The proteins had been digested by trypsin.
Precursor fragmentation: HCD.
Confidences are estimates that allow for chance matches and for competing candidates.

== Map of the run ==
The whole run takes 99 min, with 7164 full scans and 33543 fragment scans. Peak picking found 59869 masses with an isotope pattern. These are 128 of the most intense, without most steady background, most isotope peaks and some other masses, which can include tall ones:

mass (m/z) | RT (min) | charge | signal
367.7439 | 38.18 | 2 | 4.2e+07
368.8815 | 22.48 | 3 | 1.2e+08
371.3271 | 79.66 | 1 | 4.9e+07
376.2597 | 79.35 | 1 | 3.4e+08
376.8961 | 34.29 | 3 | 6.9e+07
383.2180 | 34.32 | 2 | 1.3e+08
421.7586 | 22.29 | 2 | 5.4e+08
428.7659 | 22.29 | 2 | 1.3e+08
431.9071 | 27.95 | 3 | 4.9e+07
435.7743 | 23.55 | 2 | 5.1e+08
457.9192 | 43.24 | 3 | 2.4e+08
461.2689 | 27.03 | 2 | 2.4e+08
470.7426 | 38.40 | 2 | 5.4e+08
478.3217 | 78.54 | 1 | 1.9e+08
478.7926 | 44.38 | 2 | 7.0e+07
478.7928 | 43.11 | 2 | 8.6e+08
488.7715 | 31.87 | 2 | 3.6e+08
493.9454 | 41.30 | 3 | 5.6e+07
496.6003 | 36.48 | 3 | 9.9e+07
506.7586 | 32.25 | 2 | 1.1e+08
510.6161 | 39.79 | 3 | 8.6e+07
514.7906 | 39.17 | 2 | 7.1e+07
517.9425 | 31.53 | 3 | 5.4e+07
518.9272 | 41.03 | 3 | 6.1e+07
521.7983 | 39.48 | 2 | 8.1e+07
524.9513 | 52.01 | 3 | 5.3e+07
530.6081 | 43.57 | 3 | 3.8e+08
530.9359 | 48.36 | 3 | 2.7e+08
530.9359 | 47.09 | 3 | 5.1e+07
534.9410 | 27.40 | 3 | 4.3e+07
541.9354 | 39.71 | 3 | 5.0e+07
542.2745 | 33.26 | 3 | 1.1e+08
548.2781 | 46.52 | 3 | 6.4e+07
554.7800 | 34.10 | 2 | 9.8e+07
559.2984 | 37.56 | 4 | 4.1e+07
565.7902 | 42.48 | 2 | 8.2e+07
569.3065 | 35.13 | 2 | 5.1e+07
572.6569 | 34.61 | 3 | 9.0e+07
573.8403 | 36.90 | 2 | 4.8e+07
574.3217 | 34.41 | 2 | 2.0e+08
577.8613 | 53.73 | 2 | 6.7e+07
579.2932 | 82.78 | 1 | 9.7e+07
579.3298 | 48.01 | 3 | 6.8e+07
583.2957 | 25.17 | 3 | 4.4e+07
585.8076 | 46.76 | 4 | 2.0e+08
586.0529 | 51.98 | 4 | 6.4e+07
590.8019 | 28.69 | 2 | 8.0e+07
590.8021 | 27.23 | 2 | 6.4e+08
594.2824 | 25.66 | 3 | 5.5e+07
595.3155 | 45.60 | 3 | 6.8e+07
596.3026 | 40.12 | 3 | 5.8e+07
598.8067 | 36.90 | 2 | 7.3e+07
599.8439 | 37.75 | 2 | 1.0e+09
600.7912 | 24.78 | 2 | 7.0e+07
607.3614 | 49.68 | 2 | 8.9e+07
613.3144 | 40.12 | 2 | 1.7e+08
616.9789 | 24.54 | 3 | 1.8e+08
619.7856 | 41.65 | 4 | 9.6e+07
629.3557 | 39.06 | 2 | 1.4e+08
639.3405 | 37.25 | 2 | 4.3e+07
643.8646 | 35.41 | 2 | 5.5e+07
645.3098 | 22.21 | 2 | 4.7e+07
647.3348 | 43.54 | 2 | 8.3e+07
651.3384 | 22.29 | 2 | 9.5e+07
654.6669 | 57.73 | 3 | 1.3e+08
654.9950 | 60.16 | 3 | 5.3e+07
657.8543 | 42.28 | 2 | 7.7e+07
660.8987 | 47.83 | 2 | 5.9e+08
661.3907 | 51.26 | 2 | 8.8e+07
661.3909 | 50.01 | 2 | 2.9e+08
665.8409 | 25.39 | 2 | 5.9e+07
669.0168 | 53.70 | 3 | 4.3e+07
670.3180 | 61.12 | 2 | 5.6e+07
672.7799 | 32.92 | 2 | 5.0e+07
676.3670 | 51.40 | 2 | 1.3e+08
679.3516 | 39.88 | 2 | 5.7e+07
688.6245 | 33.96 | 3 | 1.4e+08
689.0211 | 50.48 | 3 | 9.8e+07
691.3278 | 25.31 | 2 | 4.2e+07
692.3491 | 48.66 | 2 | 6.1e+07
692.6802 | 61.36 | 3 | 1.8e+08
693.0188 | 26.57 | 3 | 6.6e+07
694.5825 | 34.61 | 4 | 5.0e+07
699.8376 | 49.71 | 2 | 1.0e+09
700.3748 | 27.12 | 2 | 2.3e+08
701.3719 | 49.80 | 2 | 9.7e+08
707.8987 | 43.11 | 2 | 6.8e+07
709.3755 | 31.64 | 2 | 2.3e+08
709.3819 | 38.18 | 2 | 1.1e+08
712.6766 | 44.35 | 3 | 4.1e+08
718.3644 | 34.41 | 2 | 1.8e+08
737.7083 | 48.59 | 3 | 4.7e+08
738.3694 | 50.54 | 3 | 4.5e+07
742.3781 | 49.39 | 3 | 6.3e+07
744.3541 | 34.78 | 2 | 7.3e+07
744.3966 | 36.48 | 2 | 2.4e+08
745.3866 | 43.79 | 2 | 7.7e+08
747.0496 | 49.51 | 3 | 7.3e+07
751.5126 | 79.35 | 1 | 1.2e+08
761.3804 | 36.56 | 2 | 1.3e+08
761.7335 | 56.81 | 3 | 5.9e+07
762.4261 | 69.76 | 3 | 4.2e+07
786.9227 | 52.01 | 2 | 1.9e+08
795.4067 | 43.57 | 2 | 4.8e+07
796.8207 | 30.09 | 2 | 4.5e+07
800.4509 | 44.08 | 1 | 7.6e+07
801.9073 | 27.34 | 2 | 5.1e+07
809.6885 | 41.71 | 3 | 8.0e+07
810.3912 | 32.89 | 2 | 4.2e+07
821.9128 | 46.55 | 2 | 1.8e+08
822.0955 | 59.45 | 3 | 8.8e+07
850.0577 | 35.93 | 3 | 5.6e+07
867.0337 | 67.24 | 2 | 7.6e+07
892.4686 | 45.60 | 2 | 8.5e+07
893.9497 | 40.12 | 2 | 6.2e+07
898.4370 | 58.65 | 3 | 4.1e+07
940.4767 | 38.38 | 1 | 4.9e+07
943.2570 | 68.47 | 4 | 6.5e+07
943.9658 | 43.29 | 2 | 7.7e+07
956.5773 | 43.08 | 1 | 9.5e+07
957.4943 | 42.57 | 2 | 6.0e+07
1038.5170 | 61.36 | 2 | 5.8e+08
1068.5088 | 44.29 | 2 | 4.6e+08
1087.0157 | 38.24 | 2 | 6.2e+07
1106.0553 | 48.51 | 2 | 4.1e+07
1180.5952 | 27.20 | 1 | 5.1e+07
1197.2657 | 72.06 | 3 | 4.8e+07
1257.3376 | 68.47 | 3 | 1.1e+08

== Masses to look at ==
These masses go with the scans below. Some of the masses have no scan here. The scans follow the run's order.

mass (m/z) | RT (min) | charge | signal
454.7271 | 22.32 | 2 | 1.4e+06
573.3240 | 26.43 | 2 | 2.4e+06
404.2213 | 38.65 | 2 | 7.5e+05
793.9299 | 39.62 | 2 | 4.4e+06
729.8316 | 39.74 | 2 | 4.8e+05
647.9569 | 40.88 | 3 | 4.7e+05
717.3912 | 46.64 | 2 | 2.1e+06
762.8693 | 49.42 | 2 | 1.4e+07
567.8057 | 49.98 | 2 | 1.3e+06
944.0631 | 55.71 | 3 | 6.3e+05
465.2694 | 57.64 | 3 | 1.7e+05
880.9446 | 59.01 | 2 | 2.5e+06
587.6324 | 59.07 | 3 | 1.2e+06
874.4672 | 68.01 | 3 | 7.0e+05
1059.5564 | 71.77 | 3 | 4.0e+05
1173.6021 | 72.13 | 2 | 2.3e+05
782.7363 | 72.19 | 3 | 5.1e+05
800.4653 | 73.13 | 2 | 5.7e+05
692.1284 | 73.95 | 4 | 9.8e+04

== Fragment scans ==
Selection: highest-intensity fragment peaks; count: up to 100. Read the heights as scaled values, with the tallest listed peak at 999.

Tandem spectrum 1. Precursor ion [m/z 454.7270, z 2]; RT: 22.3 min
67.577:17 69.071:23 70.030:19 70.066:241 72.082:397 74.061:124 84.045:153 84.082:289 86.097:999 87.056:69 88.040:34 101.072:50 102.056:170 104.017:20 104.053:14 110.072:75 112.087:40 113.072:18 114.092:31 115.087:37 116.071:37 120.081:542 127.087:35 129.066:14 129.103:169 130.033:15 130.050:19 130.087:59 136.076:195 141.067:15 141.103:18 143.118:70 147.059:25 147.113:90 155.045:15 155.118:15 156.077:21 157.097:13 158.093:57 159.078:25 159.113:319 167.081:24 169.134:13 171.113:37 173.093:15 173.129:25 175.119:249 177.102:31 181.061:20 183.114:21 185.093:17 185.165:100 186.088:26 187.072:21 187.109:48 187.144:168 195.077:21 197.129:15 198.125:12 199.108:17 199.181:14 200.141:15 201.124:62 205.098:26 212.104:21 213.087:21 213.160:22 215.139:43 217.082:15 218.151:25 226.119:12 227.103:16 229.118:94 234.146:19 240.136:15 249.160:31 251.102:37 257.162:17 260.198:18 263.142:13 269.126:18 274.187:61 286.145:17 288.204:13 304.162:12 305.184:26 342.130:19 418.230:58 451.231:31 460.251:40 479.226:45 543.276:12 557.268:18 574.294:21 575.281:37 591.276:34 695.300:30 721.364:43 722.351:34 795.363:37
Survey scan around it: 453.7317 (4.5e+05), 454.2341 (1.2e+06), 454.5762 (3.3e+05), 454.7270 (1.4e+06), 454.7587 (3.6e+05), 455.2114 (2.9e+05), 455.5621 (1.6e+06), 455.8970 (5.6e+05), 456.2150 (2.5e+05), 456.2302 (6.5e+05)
What it could be:
  LGFGETER: 98%
Fragment assignments: immonium T 74.061, immonium E-H2O 84.045, immonium L/I 86.097, immonium E 102.056, immonium R-NH3 112.087, immonium F 120.081, a2 143.118, y1-NH3 158.093, b2 171.113, y1 175.119, y2 304.162, y5 591.276, y7 795.363

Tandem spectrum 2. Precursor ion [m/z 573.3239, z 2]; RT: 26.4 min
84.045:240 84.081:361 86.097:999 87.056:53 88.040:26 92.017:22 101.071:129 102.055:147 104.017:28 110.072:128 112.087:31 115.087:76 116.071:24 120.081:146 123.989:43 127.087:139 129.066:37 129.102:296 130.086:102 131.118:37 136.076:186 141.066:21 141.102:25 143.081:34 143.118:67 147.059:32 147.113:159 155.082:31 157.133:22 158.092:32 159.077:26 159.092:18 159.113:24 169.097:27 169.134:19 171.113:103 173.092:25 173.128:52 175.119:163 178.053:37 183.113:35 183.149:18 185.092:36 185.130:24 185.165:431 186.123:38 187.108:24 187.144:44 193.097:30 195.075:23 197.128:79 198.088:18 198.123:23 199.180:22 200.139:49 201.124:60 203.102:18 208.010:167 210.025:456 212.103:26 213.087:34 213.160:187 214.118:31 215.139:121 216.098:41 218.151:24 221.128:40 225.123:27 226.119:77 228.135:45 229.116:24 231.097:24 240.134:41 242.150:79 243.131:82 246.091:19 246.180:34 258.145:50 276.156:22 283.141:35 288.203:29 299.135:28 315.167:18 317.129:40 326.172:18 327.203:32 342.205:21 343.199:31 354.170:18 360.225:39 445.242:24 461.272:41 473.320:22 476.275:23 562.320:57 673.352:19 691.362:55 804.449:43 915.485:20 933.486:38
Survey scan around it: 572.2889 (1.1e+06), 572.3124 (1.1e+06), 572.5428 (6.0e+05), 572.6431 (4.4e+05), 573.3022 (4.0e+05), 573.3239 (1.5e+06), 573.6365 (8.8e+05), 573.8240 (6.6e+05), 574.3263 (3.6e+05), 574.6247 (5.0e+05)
What it could be:
  VLELETTNVK: 99%
Fragment assignments: immonium E-H2O 84.045, immonium K-NH3 84.081, immonium L/I 86.097, immonium N 87.056, immonium E 102.055, y1-H2O 129.102, y1-NH3 130.086, y1 147.113, a2 185.165, b2 213.160, y2 246.180, internal TNV 315.167, b3 342.205, y3-NH3 343.199, y3 360.225, y4 461.272, y5 562.320, y6-H2O 673.352, y6 691.362, y7 804.449, y8-H2O 915.485, y8 933.486

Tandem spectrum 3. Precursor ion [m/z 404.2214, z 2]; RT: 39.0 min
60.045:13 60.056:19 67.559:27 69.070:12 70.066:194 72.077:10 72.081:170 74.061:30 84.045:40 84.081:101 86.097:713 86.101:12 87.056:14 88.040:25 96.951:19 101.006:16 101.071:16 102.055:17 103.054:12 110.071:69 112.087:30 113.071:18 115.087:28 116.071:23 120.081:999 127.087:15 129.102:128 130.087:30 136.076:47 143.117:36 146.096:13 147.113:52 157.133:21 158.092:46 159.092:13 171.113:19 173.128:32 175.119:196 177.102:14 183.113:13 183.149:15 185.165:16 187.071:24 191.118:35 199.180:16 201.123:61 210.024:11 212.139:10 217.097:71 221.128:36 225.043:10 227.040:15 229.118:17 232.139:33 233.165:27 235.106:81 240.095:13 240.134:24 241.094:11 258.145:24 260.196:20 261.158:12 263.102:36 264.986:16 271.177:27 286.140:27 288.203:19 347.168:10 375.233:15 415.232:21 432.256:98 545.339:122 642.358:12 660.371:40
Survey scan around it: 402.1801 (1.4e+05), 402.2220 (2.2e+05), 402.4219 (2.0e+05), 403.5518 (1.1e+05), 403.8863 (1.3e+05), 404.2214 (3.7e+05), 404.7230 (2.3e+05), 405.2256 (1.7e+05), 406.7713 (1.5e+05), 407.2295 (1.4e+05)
What it could be:
  FDLGSLR: 99%
Fragment assignments: immonium S 60.045, immonium L/I 86.097, immonium D 88.040, immonium R-NH3 112.087, immonium F 120.081, internal LG-CO 143.117, y1-NH3 158.092, internal LG 171.113, internal SL-CO 173.128, y1 175.119, internal SL-H2O 183.113, internal SL 201.123, internal DL 229.118, a2 235.106, internal LGS-H2O 240.134, internal LGS 258.145, b2 263.102, y2-NH3 271.177, internal DLG 286.140, y2 288.203, y3 375.233, y4-NH3 415.232, y4 432.256, y5 545.339, y6-H2O 642.358, y6 660.371

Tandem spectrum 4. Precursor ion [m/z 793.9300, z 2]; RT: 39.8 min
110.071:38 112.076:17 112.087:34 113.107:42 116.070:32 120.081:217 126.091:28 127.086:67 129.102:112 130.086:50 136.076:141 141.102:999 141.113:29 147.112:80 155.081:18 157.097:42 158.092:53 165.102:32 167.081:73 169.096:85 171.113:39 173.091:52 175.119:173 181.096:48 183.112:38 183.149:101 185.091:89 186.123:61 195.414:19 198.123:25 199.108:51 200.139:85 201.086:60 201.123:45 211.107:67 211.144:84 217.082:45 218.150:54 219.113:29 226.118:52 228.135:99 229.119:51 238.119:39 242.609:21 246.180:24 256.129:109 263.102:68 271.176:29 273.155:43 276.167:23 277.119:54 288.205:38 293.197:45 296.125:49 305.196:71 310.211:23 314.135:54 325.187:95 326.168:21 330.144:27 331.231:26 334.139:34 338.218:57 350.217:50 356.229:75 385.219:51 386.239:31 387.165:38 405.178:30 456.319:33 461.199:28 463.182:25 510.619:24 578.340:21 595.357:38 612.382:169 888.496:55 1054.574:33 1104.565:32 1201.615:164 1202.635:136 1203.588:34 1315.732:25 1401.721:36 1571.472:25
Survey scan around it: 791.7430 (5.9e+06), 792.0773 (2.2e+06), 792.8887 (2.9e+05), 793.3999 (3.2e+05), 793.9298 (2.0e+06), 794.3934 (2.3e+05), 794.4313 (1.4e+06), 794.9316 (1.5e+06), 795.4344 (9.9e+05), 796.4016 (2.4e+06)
What it could be:
  K(+57.02)SLPSEFEPINLR: 70%
  (+57.02)-KSLPSEFEPINLR: 20%
Fragment assignments for the leading candidate: immonium R-NH3 112.087, immonium F 120.081, y1-NH3 158.092, y1 175.119, b2-NH3 256.129, y2-NH3 271.176, b2 273.155, y2 288.205, internal PSE-H2O 296.125, internal PSE 314.135, internal PIN 325.187, y3-NH3 385.219, b3 386.239, internal PSEF 461.199, y5-NH3 595.357, y5 612.382, y7 888.496, y9 1104.565, y10 1201.615, y12 1401.721

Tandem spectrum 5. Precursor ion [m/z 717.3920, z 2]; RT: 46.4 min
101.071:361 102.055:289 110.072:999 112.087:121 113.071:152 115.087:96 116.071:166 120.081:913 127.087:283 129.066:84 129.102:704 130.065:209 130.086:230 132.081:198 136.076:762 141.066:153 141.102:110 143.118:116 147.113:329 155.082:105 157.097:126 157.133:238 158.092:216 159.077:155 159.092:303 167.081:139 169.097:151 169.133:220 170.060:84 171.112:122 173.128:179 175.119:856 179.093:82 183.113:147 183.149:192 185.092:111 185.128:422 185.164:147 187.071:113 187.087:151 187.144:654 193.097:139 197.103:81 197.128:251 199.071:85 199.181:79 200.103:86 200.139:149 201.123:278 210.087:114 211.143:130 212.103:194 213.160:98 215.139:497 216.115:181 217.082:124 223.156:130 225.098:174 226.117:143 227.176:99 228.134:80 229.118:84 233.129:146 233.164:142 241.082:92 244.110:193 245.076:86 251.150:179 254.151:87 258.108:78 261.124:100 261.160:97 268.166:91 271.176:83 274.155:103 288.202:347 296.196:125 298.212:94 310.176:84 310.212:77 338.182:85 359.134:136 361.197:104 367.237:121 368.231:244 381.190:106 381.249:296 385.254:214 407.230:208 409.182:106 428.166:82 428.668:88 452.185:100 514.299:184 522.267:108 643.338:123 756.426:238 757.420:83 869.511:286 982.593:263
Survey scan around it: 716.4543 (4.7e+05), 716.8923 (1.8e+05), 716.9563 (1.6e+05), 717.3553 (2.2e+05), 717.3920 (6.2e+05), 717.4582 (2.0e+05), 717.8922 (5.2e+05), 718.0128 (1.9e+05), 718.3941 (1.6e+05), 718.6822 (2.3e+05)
What it could be:
  (+43.01)-PSSHLLLEEPIR: 85%
Fragment assignments: immonium E 102.055, immonium H 110.072, immonium R-NH3 112.087, a1 113.071, b1 141.066, y1-NH3 158.092, y1 175.119, a2 200.103, b2-H2O 210.087, y2-NH3 271.176, y2 288.202, internal SHL 338.182, y3-NH3 368.231, y3 385.254, b4 452.185, y4 514.299, y5 643.338, y6 756.426, y7 869.511, y8 982.593

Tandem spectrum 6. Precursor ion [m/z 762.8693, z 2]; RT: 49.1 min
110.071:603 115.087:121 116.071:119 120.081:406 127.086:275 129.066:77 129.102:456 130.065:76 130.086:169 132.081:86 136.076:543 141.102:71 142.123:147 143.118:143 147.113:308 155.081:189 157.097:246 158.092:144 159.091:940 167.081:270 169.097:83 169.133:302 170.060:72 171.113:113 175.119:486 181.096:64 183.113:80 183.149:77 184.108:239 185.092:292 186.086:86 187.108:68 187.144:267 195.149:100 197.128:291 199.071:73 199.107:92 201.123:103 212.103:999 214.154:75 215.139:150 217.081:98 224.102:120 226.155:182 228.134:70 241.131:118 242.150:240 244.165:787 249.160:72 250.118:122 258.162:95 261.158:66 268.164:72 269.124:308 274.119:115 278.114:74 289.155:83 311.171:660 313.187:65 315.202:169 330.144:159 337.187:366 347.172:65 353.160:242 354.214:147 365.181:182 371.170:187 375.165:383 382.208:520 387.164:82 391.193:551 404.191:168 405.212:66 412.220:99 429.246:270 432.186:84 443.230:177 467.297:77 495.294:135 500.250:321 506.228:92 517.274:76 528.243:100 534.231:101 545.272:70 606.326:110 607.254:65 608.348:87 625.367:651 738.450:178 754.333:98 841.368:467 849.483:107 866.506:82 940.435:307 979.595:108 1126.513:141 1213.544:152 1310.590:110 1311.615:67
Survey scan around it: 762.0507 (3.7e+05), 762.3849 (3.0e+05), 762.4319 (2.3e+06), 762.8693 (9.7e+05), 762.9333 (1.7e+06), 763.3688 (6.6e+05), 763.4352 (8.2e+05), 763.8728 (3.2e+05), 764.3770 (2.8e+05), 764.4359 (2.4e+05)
What it could be:
  ITPSWVSFTDSER: 99%
Fragment assignments: immonium F 120.081, y1-NH3 158.092, immonium W 159.091, y1 175.119, a2 187.144, b2-H2O 197.128, b2 215.139, internal PSW-H2O 353.160, internal PSW 371.170, y3 391.193, y6 754.333, y7 841.368, y8 940.435, y9 1126.513, y10 1213.544, y11 1310.590
Apparently also in the isolation window: LGPNYLQLPVNAPK (2+, m/z 762.43): y1 147.113, b2 171.113, y2 244.165, b3 268.164, y3 315.202, b4 382.208, y4 429.246, b5 545.272, y6 625.367, y7 738.450, y8 866.506, y9 979.595

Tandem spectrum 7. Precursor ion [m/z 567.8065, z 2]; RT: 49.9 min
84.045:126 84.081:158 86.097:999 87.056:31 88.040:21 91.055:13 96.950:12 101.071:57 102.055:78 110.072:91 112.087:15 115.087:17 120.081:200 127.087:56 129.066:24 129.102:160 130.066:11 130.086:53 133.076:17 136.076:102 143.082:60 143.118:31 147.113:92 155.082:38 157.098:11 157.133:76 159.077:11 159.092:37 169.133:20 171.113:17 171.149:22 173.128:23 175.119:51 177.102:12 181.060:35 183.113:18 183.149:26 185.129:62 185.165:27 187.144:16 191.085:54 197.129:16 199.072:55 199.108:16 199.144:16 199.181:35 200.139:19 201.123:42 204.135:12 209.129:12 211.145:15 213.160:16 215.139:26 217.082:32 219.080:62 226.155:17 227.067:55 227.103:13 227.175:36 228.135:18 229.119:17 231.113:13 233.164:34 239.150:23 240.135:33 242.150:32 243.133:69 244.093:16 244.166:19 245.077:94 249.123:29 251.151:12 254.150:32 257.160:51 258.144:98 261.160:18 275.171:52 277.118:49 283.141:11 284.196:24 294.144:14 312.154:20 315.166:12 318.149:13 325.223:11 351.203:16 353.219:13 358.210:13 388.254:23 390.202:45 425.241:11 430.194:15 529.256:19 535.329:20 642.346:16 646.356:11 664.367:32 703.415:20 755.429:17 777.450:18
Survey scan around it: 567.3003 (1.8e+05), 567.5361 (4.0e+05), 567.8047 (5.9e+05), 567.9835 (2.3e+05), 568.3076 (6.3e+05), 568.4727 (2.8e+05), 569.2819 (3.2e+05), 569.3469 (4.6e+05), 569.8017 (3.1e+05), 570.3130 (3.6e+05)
What it could be:
  EDIIEFIQK: 99%
Fragment assignments: immonium E-H2O 84.045, immonium K-NH3 84.081, immonium L/I 86.097, immonium D 88.040, immonium Q 101.071, a1 102.055, immonium F 120.081, y1-H2O 129.102, y1-NH3 130.086, y1 147.113, internal II-CO 199.181, internal DI-CO 201.123, internal IE-CO 215.139, a2 217.082, b2-H2O 227.067, internal II 227.175, internal DI 229.119, internal FI-CO 233.164, internal IQ 242.150, internal IE 243.133, b2 245.077, internal EF-CO 249.123, y2-H2O 257.160, y2-NH3 258.144, internal FI 261.160, y2 275.171, internal EF 277.118, y3 388.254, internal IEF 390.202, y4 535.329, y5-H2O 646.356, y5 664.367, y6 777.450

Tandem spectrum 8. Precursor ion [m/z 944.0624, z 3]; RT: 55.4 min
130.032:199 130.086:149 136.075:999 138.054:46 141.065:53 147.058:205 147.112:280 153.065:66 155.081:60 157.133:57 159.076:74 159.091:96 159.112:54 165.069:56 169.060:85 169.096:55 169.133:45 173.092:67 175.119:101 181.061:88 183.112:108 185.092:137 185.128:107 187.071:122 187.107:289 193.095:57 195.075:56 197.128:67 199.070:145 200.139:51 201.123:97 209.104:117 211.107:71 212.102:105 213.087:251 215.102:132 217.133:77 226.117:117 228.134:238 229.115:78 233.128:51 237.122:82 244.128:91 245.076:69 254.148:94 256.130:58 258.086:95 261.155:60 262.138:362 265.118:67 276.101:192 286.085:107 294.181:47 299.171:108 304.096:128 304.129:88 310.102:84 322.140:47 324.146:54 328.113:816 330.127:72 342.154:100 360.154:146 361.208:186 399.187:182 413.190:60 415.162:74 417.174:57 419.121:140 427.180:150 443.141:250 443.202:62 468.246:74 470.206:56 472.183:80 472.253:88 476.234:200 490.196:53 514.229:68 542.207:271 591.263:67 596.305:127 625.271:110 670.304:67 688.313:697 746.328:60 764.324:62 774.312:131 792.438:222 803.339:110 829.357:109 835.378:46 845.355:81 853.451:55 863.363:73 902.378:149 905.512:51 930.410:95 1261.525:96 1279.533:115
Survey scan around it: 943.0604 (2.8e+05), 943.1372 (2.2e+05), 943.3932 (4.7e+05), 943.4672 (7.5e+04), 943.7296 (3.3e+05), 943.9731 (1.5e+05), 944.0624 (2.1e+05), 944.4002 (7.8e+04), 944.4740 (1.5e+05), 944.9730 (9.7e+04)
What it could be:
  EGYTGFHAGPFNVM(+15.99)C(+57.02)EDVDPDDVDK: 90%
Fragment assignments: y1-NH3 130.086, immonium Y 136.075, y1 147.112, a2 159.076, b2-H2O 169.060, b2 187.071, internal AGP 226.117, y2-H2O 244.128, y2 262.138, a3 322.140, internal DPD 328.113, internal DVD 330.127, internal GFH 342.154, y3 361.208, internal GFHA 413.190, internal DVDP 427.180, internal DPDD 443.141, internal TGFH 443.202, y4 476.234, b5-H2O 490.196, internal PDDVD 542.207, y5 591.263, y6-H2O 670.304, y6 688.313, b7-H2O 774.312, y7 803.339, b8-H2O 845.355, b8 863.363, b9-H2O 902.378, b12-NH3 1261.525

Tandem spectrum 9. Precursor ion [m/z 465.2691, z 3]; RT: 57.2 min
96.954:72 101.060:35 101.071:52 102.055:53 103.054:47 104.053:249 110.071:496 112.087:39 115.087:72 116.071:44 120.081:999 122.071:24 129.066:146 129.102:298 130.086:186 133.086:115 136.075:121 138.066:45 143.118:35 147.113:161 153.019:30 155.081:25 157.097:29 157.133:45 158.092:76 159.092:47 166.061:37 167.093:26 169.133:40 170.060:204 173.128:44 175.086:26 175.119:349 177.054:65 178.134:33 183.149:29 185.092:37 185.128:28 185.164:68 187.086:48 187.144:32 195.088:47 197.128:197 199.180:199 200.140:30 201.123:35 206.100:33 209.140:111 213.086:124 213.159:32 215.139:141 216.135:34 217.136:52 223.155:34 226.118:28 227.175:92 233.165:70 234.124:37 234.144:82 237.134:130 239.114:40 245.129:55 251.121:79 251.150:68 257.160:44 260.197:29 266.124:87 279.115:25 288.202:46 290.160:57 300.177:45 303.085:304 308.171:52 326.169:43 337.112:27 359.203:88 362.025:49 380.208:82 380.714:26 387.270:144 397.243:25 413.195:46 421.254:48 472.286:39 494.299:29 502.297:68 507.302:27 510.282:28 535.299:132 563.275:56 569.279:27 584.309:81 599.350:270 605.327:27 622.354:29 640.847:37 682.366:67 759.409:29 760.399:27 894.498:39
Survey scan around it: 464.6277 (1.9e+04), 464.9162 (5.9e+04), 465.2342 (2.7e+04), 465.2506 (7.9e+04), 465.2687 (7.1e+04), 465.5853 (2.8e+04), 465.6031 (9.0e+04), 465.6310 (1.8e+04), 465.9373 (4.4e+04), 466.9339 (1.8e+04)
What it could be:
  HVALNFLPDLVR: 99%
Fragment assignments: immonium H 110.071, immonium R-NH3 112.087, immonium F 120.081, y1-NH3 158.092, y1 175.119, a2 209.140, b2 237.134, y2-NH3 257.160, b3-H2O 290.160, y5(2+) 300.177, b3 308.171, internal LPD 326.169, y3 387.270, b4 421.254, y4 502.297, a5 507.302, b5 535.299, y5 599.350, b6 682.366

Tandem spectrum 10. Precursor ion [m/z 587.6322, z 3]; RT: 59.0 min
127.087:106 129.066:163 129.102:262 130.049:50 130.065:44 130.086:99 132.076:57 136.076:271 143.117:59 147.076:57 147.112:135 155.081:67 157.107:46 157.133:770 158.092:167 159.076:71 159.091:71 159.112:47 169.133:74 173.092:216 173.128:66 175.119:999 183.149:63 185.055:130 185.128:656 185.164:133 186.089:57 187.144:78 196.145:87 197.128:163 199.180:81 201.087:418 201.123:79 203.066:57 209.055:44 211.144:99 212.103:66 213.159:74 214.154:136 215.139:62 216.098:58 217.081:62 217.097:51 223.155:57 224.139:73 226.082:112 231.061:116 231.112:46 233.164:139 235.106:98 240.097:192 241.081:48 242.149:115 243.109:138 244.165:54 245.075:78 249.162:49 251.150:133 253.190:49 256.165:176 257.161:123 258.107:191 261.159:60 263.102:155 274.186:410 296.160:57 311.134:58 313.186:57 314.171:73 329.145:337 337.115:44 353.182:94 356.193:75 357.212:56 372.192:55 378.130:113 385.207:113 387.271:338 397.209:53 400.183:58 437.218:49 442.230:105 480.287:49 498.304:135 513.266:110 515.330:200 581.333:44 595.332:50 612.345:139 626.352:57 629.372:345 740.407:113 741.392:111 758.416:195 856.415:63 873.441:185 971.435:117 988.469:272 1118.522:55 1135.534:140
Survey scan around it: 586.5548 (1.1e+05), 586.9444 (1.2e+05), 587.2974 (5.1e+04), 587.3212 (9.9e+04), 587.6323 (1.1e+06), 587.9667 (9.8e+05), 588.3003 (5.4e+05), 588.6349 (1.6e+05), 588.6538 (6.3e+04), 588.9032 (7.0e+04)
What it could be:
  ALAEQLFDDENQLVR: 99%
Fragment assignments: y1-H2O 157.107, a2 157.133, y1-NH3 158.092, internal AE-CO 173.092, y1 175.119, b2 185.128, internal LV-CO 185.164, internal AE 201.087, internal DD-CO 203.066, internal LV 213.159, internal QL-CO 214.154, internal DE-CO 217.081, internal DD 231.061, internal LF-CO 233.164, internal FD-CO 235.106, internal EQ-H2O 240.097, internal QL 242.149, internal NQ 243.109, internal DE 245.075, b3 256.165, y2-NH3 257.161, internal EQ 258.107, internal LF 261.159, internal FD 263.102, y2 274.186, internal LAE-H2O 296.160, internal AEQ-H2O 311.134, internal LAE 314.171, internal AEQ 329.145, internal NQL 356.193, a4 357.212, internal FDD 378.130, b4 385.207, y3 387.271, internal LAEQ 442.230, y4-NH3 498.304, b5 513.266, y4 515.330, y5-NH3 612.345, b6 626.352, y5 629.372, y6-H2O 740.407, y6-NH3 741.392, y6 758.416, y7-NH3 856.415, y7 873.441, y8-NH3 971.435, y8 988.469, y9 1135.534

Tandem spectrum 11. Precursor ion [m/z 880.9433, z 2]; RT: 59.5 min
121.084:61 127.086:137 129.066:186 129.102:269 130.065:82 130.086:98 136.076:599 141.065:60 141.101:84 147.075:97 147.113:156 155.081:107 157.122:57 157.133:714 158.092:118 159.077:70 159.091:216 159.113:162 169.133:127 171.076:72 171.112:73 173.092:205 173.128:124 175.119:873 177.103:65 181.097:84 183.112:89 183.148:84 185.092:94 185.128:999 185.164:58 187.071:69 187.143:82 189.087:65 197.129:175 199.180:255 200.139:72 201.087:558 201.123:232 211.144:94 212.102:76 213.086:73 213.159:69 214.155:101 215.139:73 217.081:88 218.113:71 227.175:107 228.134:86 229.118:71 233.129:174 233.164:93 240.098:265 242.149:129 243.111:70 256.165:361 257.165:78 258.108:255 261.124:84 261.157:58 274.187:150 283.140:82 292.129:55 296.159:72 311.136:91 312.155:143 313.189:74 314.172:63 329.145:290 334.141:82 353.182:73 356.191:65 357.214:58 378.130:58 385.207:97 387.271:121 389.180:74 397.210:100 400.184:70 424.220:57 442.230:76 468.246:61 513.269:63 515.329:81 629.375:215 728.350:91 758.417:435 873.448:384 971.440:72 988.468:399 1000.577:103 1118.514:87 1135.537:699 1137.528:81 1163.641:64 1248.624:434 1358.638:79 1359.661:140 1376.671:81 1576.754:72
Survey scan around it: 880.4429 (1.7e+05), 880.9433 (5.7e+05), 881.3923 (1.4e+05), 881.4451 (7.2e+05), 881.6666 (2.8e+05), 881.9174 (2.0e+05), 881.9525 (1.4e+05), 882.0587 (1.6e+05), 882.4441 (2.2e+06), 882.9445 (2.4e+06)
The same neutral mass as scan 10, in a different charge state and at about the same time. The peaks in common include scan 10's y2, y3, y4, y5, y6, y7, y8 and y9.
What it could be:
  ALAEQLFDDENQLVR: 99%
Fragment assignments: a2 157.133, y1-NH3 158.092, internal AE-CO 173.092, y1 175.119, b2 185.128, internal LV-CO 185.164, internal AE 201.087, internal LV 213.159, internal QL-CO 214.155, internal LF-CO 233.164, internal EQ-H2O 240.098, internal QL 242.149, internal NQ 243.111, b3 256.165, y2-NH3 257.165, internal EQ 258.108, internal LF 261.157, y2 274.187, internal LAE-H2O 296.159, internal AEQ-H2O 311.136, internal LAE 314.172, internal AEQ 329.145, internal NQL 356.191, a4 357.214, internal FDD 378.130, b4 385.207, y3 387.271, internal LAEQ 442.230, b5 513.269, y4 515.329, y5 629.375, y6 758.417, y7 873.448, y8-NH3 971.440, y8 988.468, y9-NH3 1118.514, y9 1135.537, y10 1248.624, y11-NH3 1359.661, y11 1376.671, y13 1576.754

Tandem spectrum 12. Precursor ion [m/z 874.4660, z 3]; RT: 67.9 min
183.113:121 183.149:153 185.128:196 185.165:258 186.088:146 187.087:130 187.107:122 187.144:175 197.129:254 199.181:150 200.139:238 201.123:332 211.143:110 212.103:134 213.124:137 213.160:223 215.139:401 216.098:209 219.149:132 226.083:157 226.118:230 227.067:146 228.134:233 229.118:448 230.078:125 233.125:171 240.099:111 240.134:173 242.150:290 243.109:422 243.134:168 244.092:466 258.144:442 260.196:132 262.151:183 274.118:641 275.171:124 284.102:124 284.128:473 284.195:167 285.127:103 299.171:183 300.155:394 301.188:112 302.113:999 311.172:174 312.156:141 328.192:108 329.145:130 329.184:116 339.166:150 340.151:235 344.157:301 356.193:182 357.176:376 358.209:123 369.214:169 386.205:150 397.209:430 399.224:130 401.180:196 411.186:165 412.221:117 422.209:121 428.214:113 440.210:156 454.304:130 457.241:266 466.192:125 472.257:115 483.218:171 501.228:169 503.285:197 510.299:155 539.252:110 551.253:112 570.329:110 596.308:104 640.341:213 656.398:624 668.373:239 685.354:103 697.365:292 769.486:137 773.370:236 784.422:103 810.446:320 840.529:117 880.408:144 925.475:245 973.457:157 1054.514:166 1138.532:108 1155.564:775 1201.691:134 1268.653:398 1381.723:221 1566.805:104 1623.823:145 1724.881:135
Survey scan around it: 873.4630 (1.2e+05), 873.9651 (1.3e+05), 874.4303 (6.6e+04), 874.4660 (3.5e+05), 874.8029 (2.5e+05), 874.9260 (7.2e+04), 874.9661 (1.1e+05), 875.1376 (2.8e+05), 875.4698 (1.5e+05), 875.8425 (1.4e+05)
What it could be:
  SGLQDLAVLTGGQLITEDLGHNLEK: 98%
Fragment assignments: internal TGG 216.098, b3-H2O 240.134, internal GGQ 243.109, b3 258.144, internal LAV 284.195, internal GLQ 299.171, internal DLA 300.155, y5-NH3(2+) 312.156, internal LTGG 329.184, internal TGGQ 344.157, internal GGQL 356.193, internal LQD 357.176, a4 358.209, b4 386.205, y7-NH3(2+) 397.209, internal DLAV 399.224, internal QDLA 428.214, b5-H2O 483.218, b5 501.228, y4 503.285, b6-H2O 596.308, y5 640.341, b7 685.354, y6 697.365, b8 784.422, y7 810.446, y8 925.475, y9 1054.514, y10-NH3 1138.532, y10 1155.564, y11 1268.653, y12 1381.723, y14 1566.805, y15 1623.823, y16 1724.881

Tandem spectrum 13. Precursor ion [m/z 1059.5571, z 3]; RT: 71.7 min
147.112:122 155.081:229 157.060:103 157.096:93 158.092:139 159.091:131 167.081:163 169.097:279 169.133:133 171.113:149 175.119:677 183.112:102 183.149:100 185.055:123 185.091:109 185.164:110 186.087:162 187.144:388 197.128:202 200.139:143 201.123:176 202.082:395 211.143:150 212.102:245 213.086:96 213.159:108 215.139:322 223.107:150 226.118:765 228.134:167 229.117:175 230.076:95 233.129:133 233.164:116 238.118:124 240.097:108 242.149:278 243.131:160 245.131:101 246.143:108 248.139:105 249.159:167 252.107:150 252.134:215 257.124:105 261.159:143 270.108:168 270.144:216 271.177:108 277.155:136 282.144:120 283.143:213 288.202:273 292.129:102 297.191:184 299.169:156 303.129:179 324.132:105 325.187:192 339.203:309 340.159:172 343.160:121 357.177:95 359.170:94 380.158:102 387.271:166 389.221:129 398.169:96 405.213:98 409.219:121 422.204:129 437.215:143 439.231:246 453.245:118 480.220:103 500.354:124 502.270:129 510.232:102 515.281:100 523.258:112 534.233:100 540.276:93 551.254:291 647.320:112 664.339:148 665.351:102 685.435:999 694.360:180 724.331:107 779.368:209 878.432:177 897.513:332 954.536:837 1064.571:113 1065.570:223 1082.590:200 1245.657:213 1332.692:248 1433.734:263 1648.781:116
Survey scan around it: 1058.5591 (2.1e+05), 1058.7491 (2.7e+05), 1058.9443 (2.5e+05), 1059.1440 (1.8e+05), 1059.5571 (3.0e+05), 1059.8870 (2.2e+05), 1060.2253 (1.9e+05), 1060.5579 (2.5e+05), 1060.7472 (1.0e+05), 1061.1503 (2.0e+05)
What it could be:
  SNTPGAVNPQLYLQFLTSYQGPDGQLVLR: 90%
Fragment assignments: y1-NH3 158.092, y1 175.119, b2-NH3 185.055, b2 202.082, internal PGA 226.118, internal GAV 228.134, internal GPD 270.108, y2-NH3 271.177, y2 288.202, internal GQL 299.169, b3 303.129, internal PGAV 325.187, internal PQL 339.203, internal NPQ 340.159, y3 387.271, internal LQF 389.221, internal QGPD 398.169, internal QLY 405.213, internal VNPQ 439.231, internal NPQL 453.245, y4 500.354, b6-H2O 510.232, y6 685.435, b8-NH3 724.331, y8 897.513, y9 954.536, y10-NH3 1065.570, y10 1082.590, y11 1245.657, y12 1332.692, y13 1433.734

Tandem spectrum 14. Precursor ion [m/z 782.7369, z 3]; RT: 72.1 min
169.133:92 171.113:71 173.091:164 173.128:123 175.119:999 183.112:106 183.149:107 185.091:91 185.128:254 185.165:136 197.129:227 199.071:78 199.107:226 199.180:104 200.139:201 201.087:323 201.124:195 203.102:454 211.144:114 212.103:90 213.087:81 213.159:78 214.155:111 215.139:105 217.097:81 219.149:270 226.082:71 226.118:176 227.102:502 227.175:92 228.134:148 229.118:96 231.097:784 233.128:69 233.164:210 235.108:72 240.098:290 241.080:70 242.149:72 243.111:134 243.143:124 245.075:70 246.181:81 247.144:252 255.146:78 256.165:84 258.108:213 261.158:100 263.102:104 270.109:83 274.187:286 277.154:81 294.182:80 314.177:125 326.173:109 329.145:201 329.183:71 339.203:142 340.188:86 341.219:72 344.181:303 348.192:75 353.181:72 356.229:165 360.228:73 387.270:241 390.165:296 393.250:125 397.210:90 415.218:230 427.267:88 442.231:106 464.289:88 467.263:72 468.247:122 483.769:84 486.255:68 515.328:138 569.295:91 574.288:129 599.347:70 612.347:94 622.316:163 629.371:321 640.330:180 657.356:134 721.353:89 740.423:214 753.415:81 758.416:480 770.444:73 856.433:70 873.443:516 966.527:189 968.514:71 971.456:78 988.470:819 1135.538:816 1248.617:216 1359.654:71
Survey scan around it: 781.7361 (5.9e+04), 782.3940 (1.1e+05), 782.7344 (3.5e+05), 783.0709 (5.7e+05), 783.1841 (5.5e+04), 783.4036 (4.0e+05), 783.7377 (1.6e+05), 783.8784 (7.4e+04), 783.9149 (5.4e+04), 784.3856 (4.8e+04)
Relative to scan 10, the neutral mass is about 585.31 Da heavier. Recurring here: scan 10's y2, y3, y4, y5, y6, y7, y8 and y9. Moved by the same mass: scan 10's b2 to 770.444 (b7 here).
What it could be:
  TELAK(+43.01)ALAEQLFDDENQLVR: 90%
Fragment assignments: internal AE-CO 173.091, y1 175.119, internal LA 185.128, internal LV-CO 185.165, internal AE 201.087, a2 203.102, b2-H2O 213.087, internal LV 213.159, internal QL-CO 214.155, b2 231.097, internal LF-CO 233.164, internal FD-CO 235.108, internal EQ-H2O 240.098, internal QL 242.149, internal NQ 243.111, internal AK(+43.01) 243.143, internal DE 245.075, internal ALA 256.165, internal EQ 258.108, internal LF 261.158, internal FD 263.102, y2 274.187, b3-H2O 326.173, internal AEQ 329.145, b6(2+) 329.183, internal QLV 341.219, b3 344.181, internal LAK(+43.01) 356.229, y3 387.270, b4-H2O 397.210, b4 415.218, internal LAK(+43.01)A 427.267, internal LAEQ 442.231, y4 515.328, b5-NH3 569.295, y5-NH3 612.347, y5 629.371, b6-NH3 640.330, b6 657.356, b7-NH3 753.415, y6 758.416, b7 770.444, y7 873.443, y8 988.470, y9 1135.538, y10 1248.617, y11-NH3 1359.654

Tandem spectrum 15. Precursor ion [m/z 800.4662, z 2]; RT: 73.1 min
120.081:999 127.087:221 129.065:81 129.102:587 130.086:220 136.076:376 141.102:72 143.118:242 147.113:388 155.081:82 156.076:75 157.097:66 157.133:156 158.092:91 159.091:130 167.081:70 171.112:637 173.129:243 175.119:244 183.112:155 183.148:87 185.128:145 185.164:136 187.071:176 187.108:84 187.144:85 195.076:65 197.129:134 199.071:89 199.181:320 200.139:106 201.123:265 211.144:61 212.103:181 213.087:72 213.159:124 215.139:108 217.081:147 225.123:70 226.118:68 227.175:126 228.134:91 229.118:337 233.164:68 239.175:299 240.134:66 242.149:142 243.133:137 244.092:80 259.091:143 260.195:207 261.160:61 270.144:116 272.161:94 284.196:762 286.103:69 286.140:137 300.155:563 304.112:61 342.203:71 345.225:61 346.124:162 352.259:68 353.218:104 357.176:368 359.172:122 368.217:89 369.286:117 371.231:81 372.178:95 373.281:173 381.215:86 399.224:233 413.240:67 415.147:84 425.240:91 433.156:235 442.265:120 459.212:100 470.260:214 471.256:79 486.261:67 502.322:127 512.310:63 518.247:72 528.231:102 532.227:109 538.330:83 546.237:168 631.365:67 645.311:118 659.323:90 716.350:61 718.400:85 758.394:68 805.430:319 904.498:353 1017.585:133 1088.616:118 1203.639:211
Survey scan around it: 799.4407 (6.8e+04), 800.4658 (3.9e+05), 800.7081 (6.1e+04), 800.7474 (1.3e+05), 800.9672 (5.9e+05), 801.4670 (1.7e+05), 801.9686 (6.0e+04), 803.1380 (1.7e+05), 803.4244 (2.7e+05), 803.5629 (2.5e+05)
What it could be:
  LGLIDAIVSSEELLK: 50%
  LGIIDAIVSSEELLK: 50%
Fragment assignments for the leading candidate: y1-H2O 129.102, y1-NH3 130.086, a2 143.118, y1 147.113, b2 171.112, y2 260.195, b3 284.196, internal SSE-H2O 286.103, internal IDA 300.155, internal SSE 304.112, internal LID 342.203, internal SEE 346.124, internal AIVS 371.231, internal EEL 372.178, y3 373.281, internal GLID 399.224, internal LIDA 413.240, internal SSEE 433.156, y4 502.322, b5 512.310, y5 631.365, y6 718.400, y7 805.430, y8 904.498, y9 1017.585, y10 1088.616, y11 1203.639

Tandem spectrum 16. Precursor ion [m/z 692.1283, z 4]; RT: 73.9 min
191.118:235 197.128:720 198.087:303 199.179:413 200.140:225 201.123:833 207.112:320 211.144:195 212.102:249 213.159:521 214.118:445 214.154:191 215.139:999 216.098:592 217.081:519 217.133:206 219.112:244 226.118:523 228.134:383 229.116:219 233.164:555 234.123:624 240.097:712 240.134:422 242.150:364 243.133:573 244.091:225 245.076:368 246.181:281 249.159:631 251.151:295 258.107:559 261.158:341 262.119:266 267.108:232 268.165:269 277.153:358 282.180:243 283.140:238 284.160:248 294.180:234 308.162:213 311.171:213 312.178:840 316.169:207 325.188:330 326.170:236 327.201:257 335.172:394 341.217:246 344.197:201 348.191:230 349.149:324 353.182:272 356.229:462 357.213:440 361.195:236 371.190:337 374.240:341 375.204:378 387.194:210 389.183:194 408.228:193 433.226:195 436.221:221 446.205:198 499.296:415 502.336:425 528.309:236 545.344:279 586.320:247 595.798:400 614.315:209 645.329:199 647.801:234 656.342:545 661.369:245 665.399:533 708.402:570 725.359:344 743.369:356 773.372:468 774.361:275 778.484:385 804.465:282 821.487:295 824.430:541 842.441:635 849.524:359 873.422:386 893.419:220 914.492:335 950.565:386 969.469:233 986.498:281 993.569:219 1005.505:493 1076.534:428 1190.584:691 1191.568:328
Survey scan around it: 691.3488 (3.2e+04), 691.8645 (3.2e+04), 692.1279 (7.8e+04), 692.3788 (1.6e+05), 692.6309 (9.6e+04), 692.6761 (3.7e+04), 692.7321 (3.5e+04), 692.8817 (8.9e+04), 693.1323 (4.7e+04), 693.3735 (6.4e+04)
What it could be:
  LYLHESVYANVLEQLTALYK(+43.01)QVK: 80%
Fragment assignments: y2 246.181, a2 249.159, b2 277.153, internal NVL 327.201, internal ALY 348.191, internal YAN 349.149, internal LEQ-H2O 353.182, y3-H2O 356.229, y3-NH3 357.213, internal LEQ 371.190, y3 374.240, y4-NH3 528.309, y4 545.344, b10(2+) 595.798, b11(2+) 645.329, b5 656.342, y5 708.402, b6-H2O 725.359, b6 743.369, y6-NH3 804.465, y6 821.487, b7-H2O 824.430, b7 842.441, y8 993.569, b8 1005.505, b9 1076.534, b10 1190.584

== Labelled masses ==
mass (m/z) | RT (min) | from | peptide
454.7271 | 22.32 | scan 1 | LGFGETER
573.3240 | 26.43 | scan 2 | VLELETTNVK
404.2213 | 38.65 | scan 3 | FDLGSLR
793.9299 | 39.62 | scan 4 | K(+57.02)SLPSEFEPINLR (site uncertain)
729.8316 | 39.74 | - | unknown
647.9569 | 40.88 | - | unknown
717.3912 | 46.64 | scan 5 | (+43.01)-PSSHLLLEEPIR
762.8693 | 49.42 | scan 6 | ITPSWVSFTDSER
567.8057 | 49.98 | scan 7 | EDIIEFIQK
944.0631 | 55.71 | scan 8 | EGYTGFHAGPFNVM(+15.99)C(+57.02)EDVDPDDVDK
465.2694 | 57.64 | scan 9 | HVALNFLPDLVR
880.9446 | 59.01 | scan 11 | ALAEQLFDDENQLVR
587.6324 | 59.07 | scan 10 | ALAEQLFDDENQLVR
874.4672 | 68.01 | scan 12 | SGLQDLAVLTGGQLITEDLGHNLEK
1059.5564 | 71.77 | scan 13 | SNTPGAVNPQLYLQFLTSYQGPDGQLVLR
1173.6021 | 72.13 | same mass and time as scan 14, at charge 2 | TELAK(+43.01)ALAEQLFDDENQLVR
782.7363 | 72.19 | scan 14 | TELAK(+43.01)ALAEQLFDDENQLVR
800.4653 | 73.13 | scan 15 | LGLIDAIVSSEELLK (I or L uncertain)
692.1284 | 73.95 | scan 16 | LYLHESVYANVLEQLTALYK(+43.01)QVK (uncertain)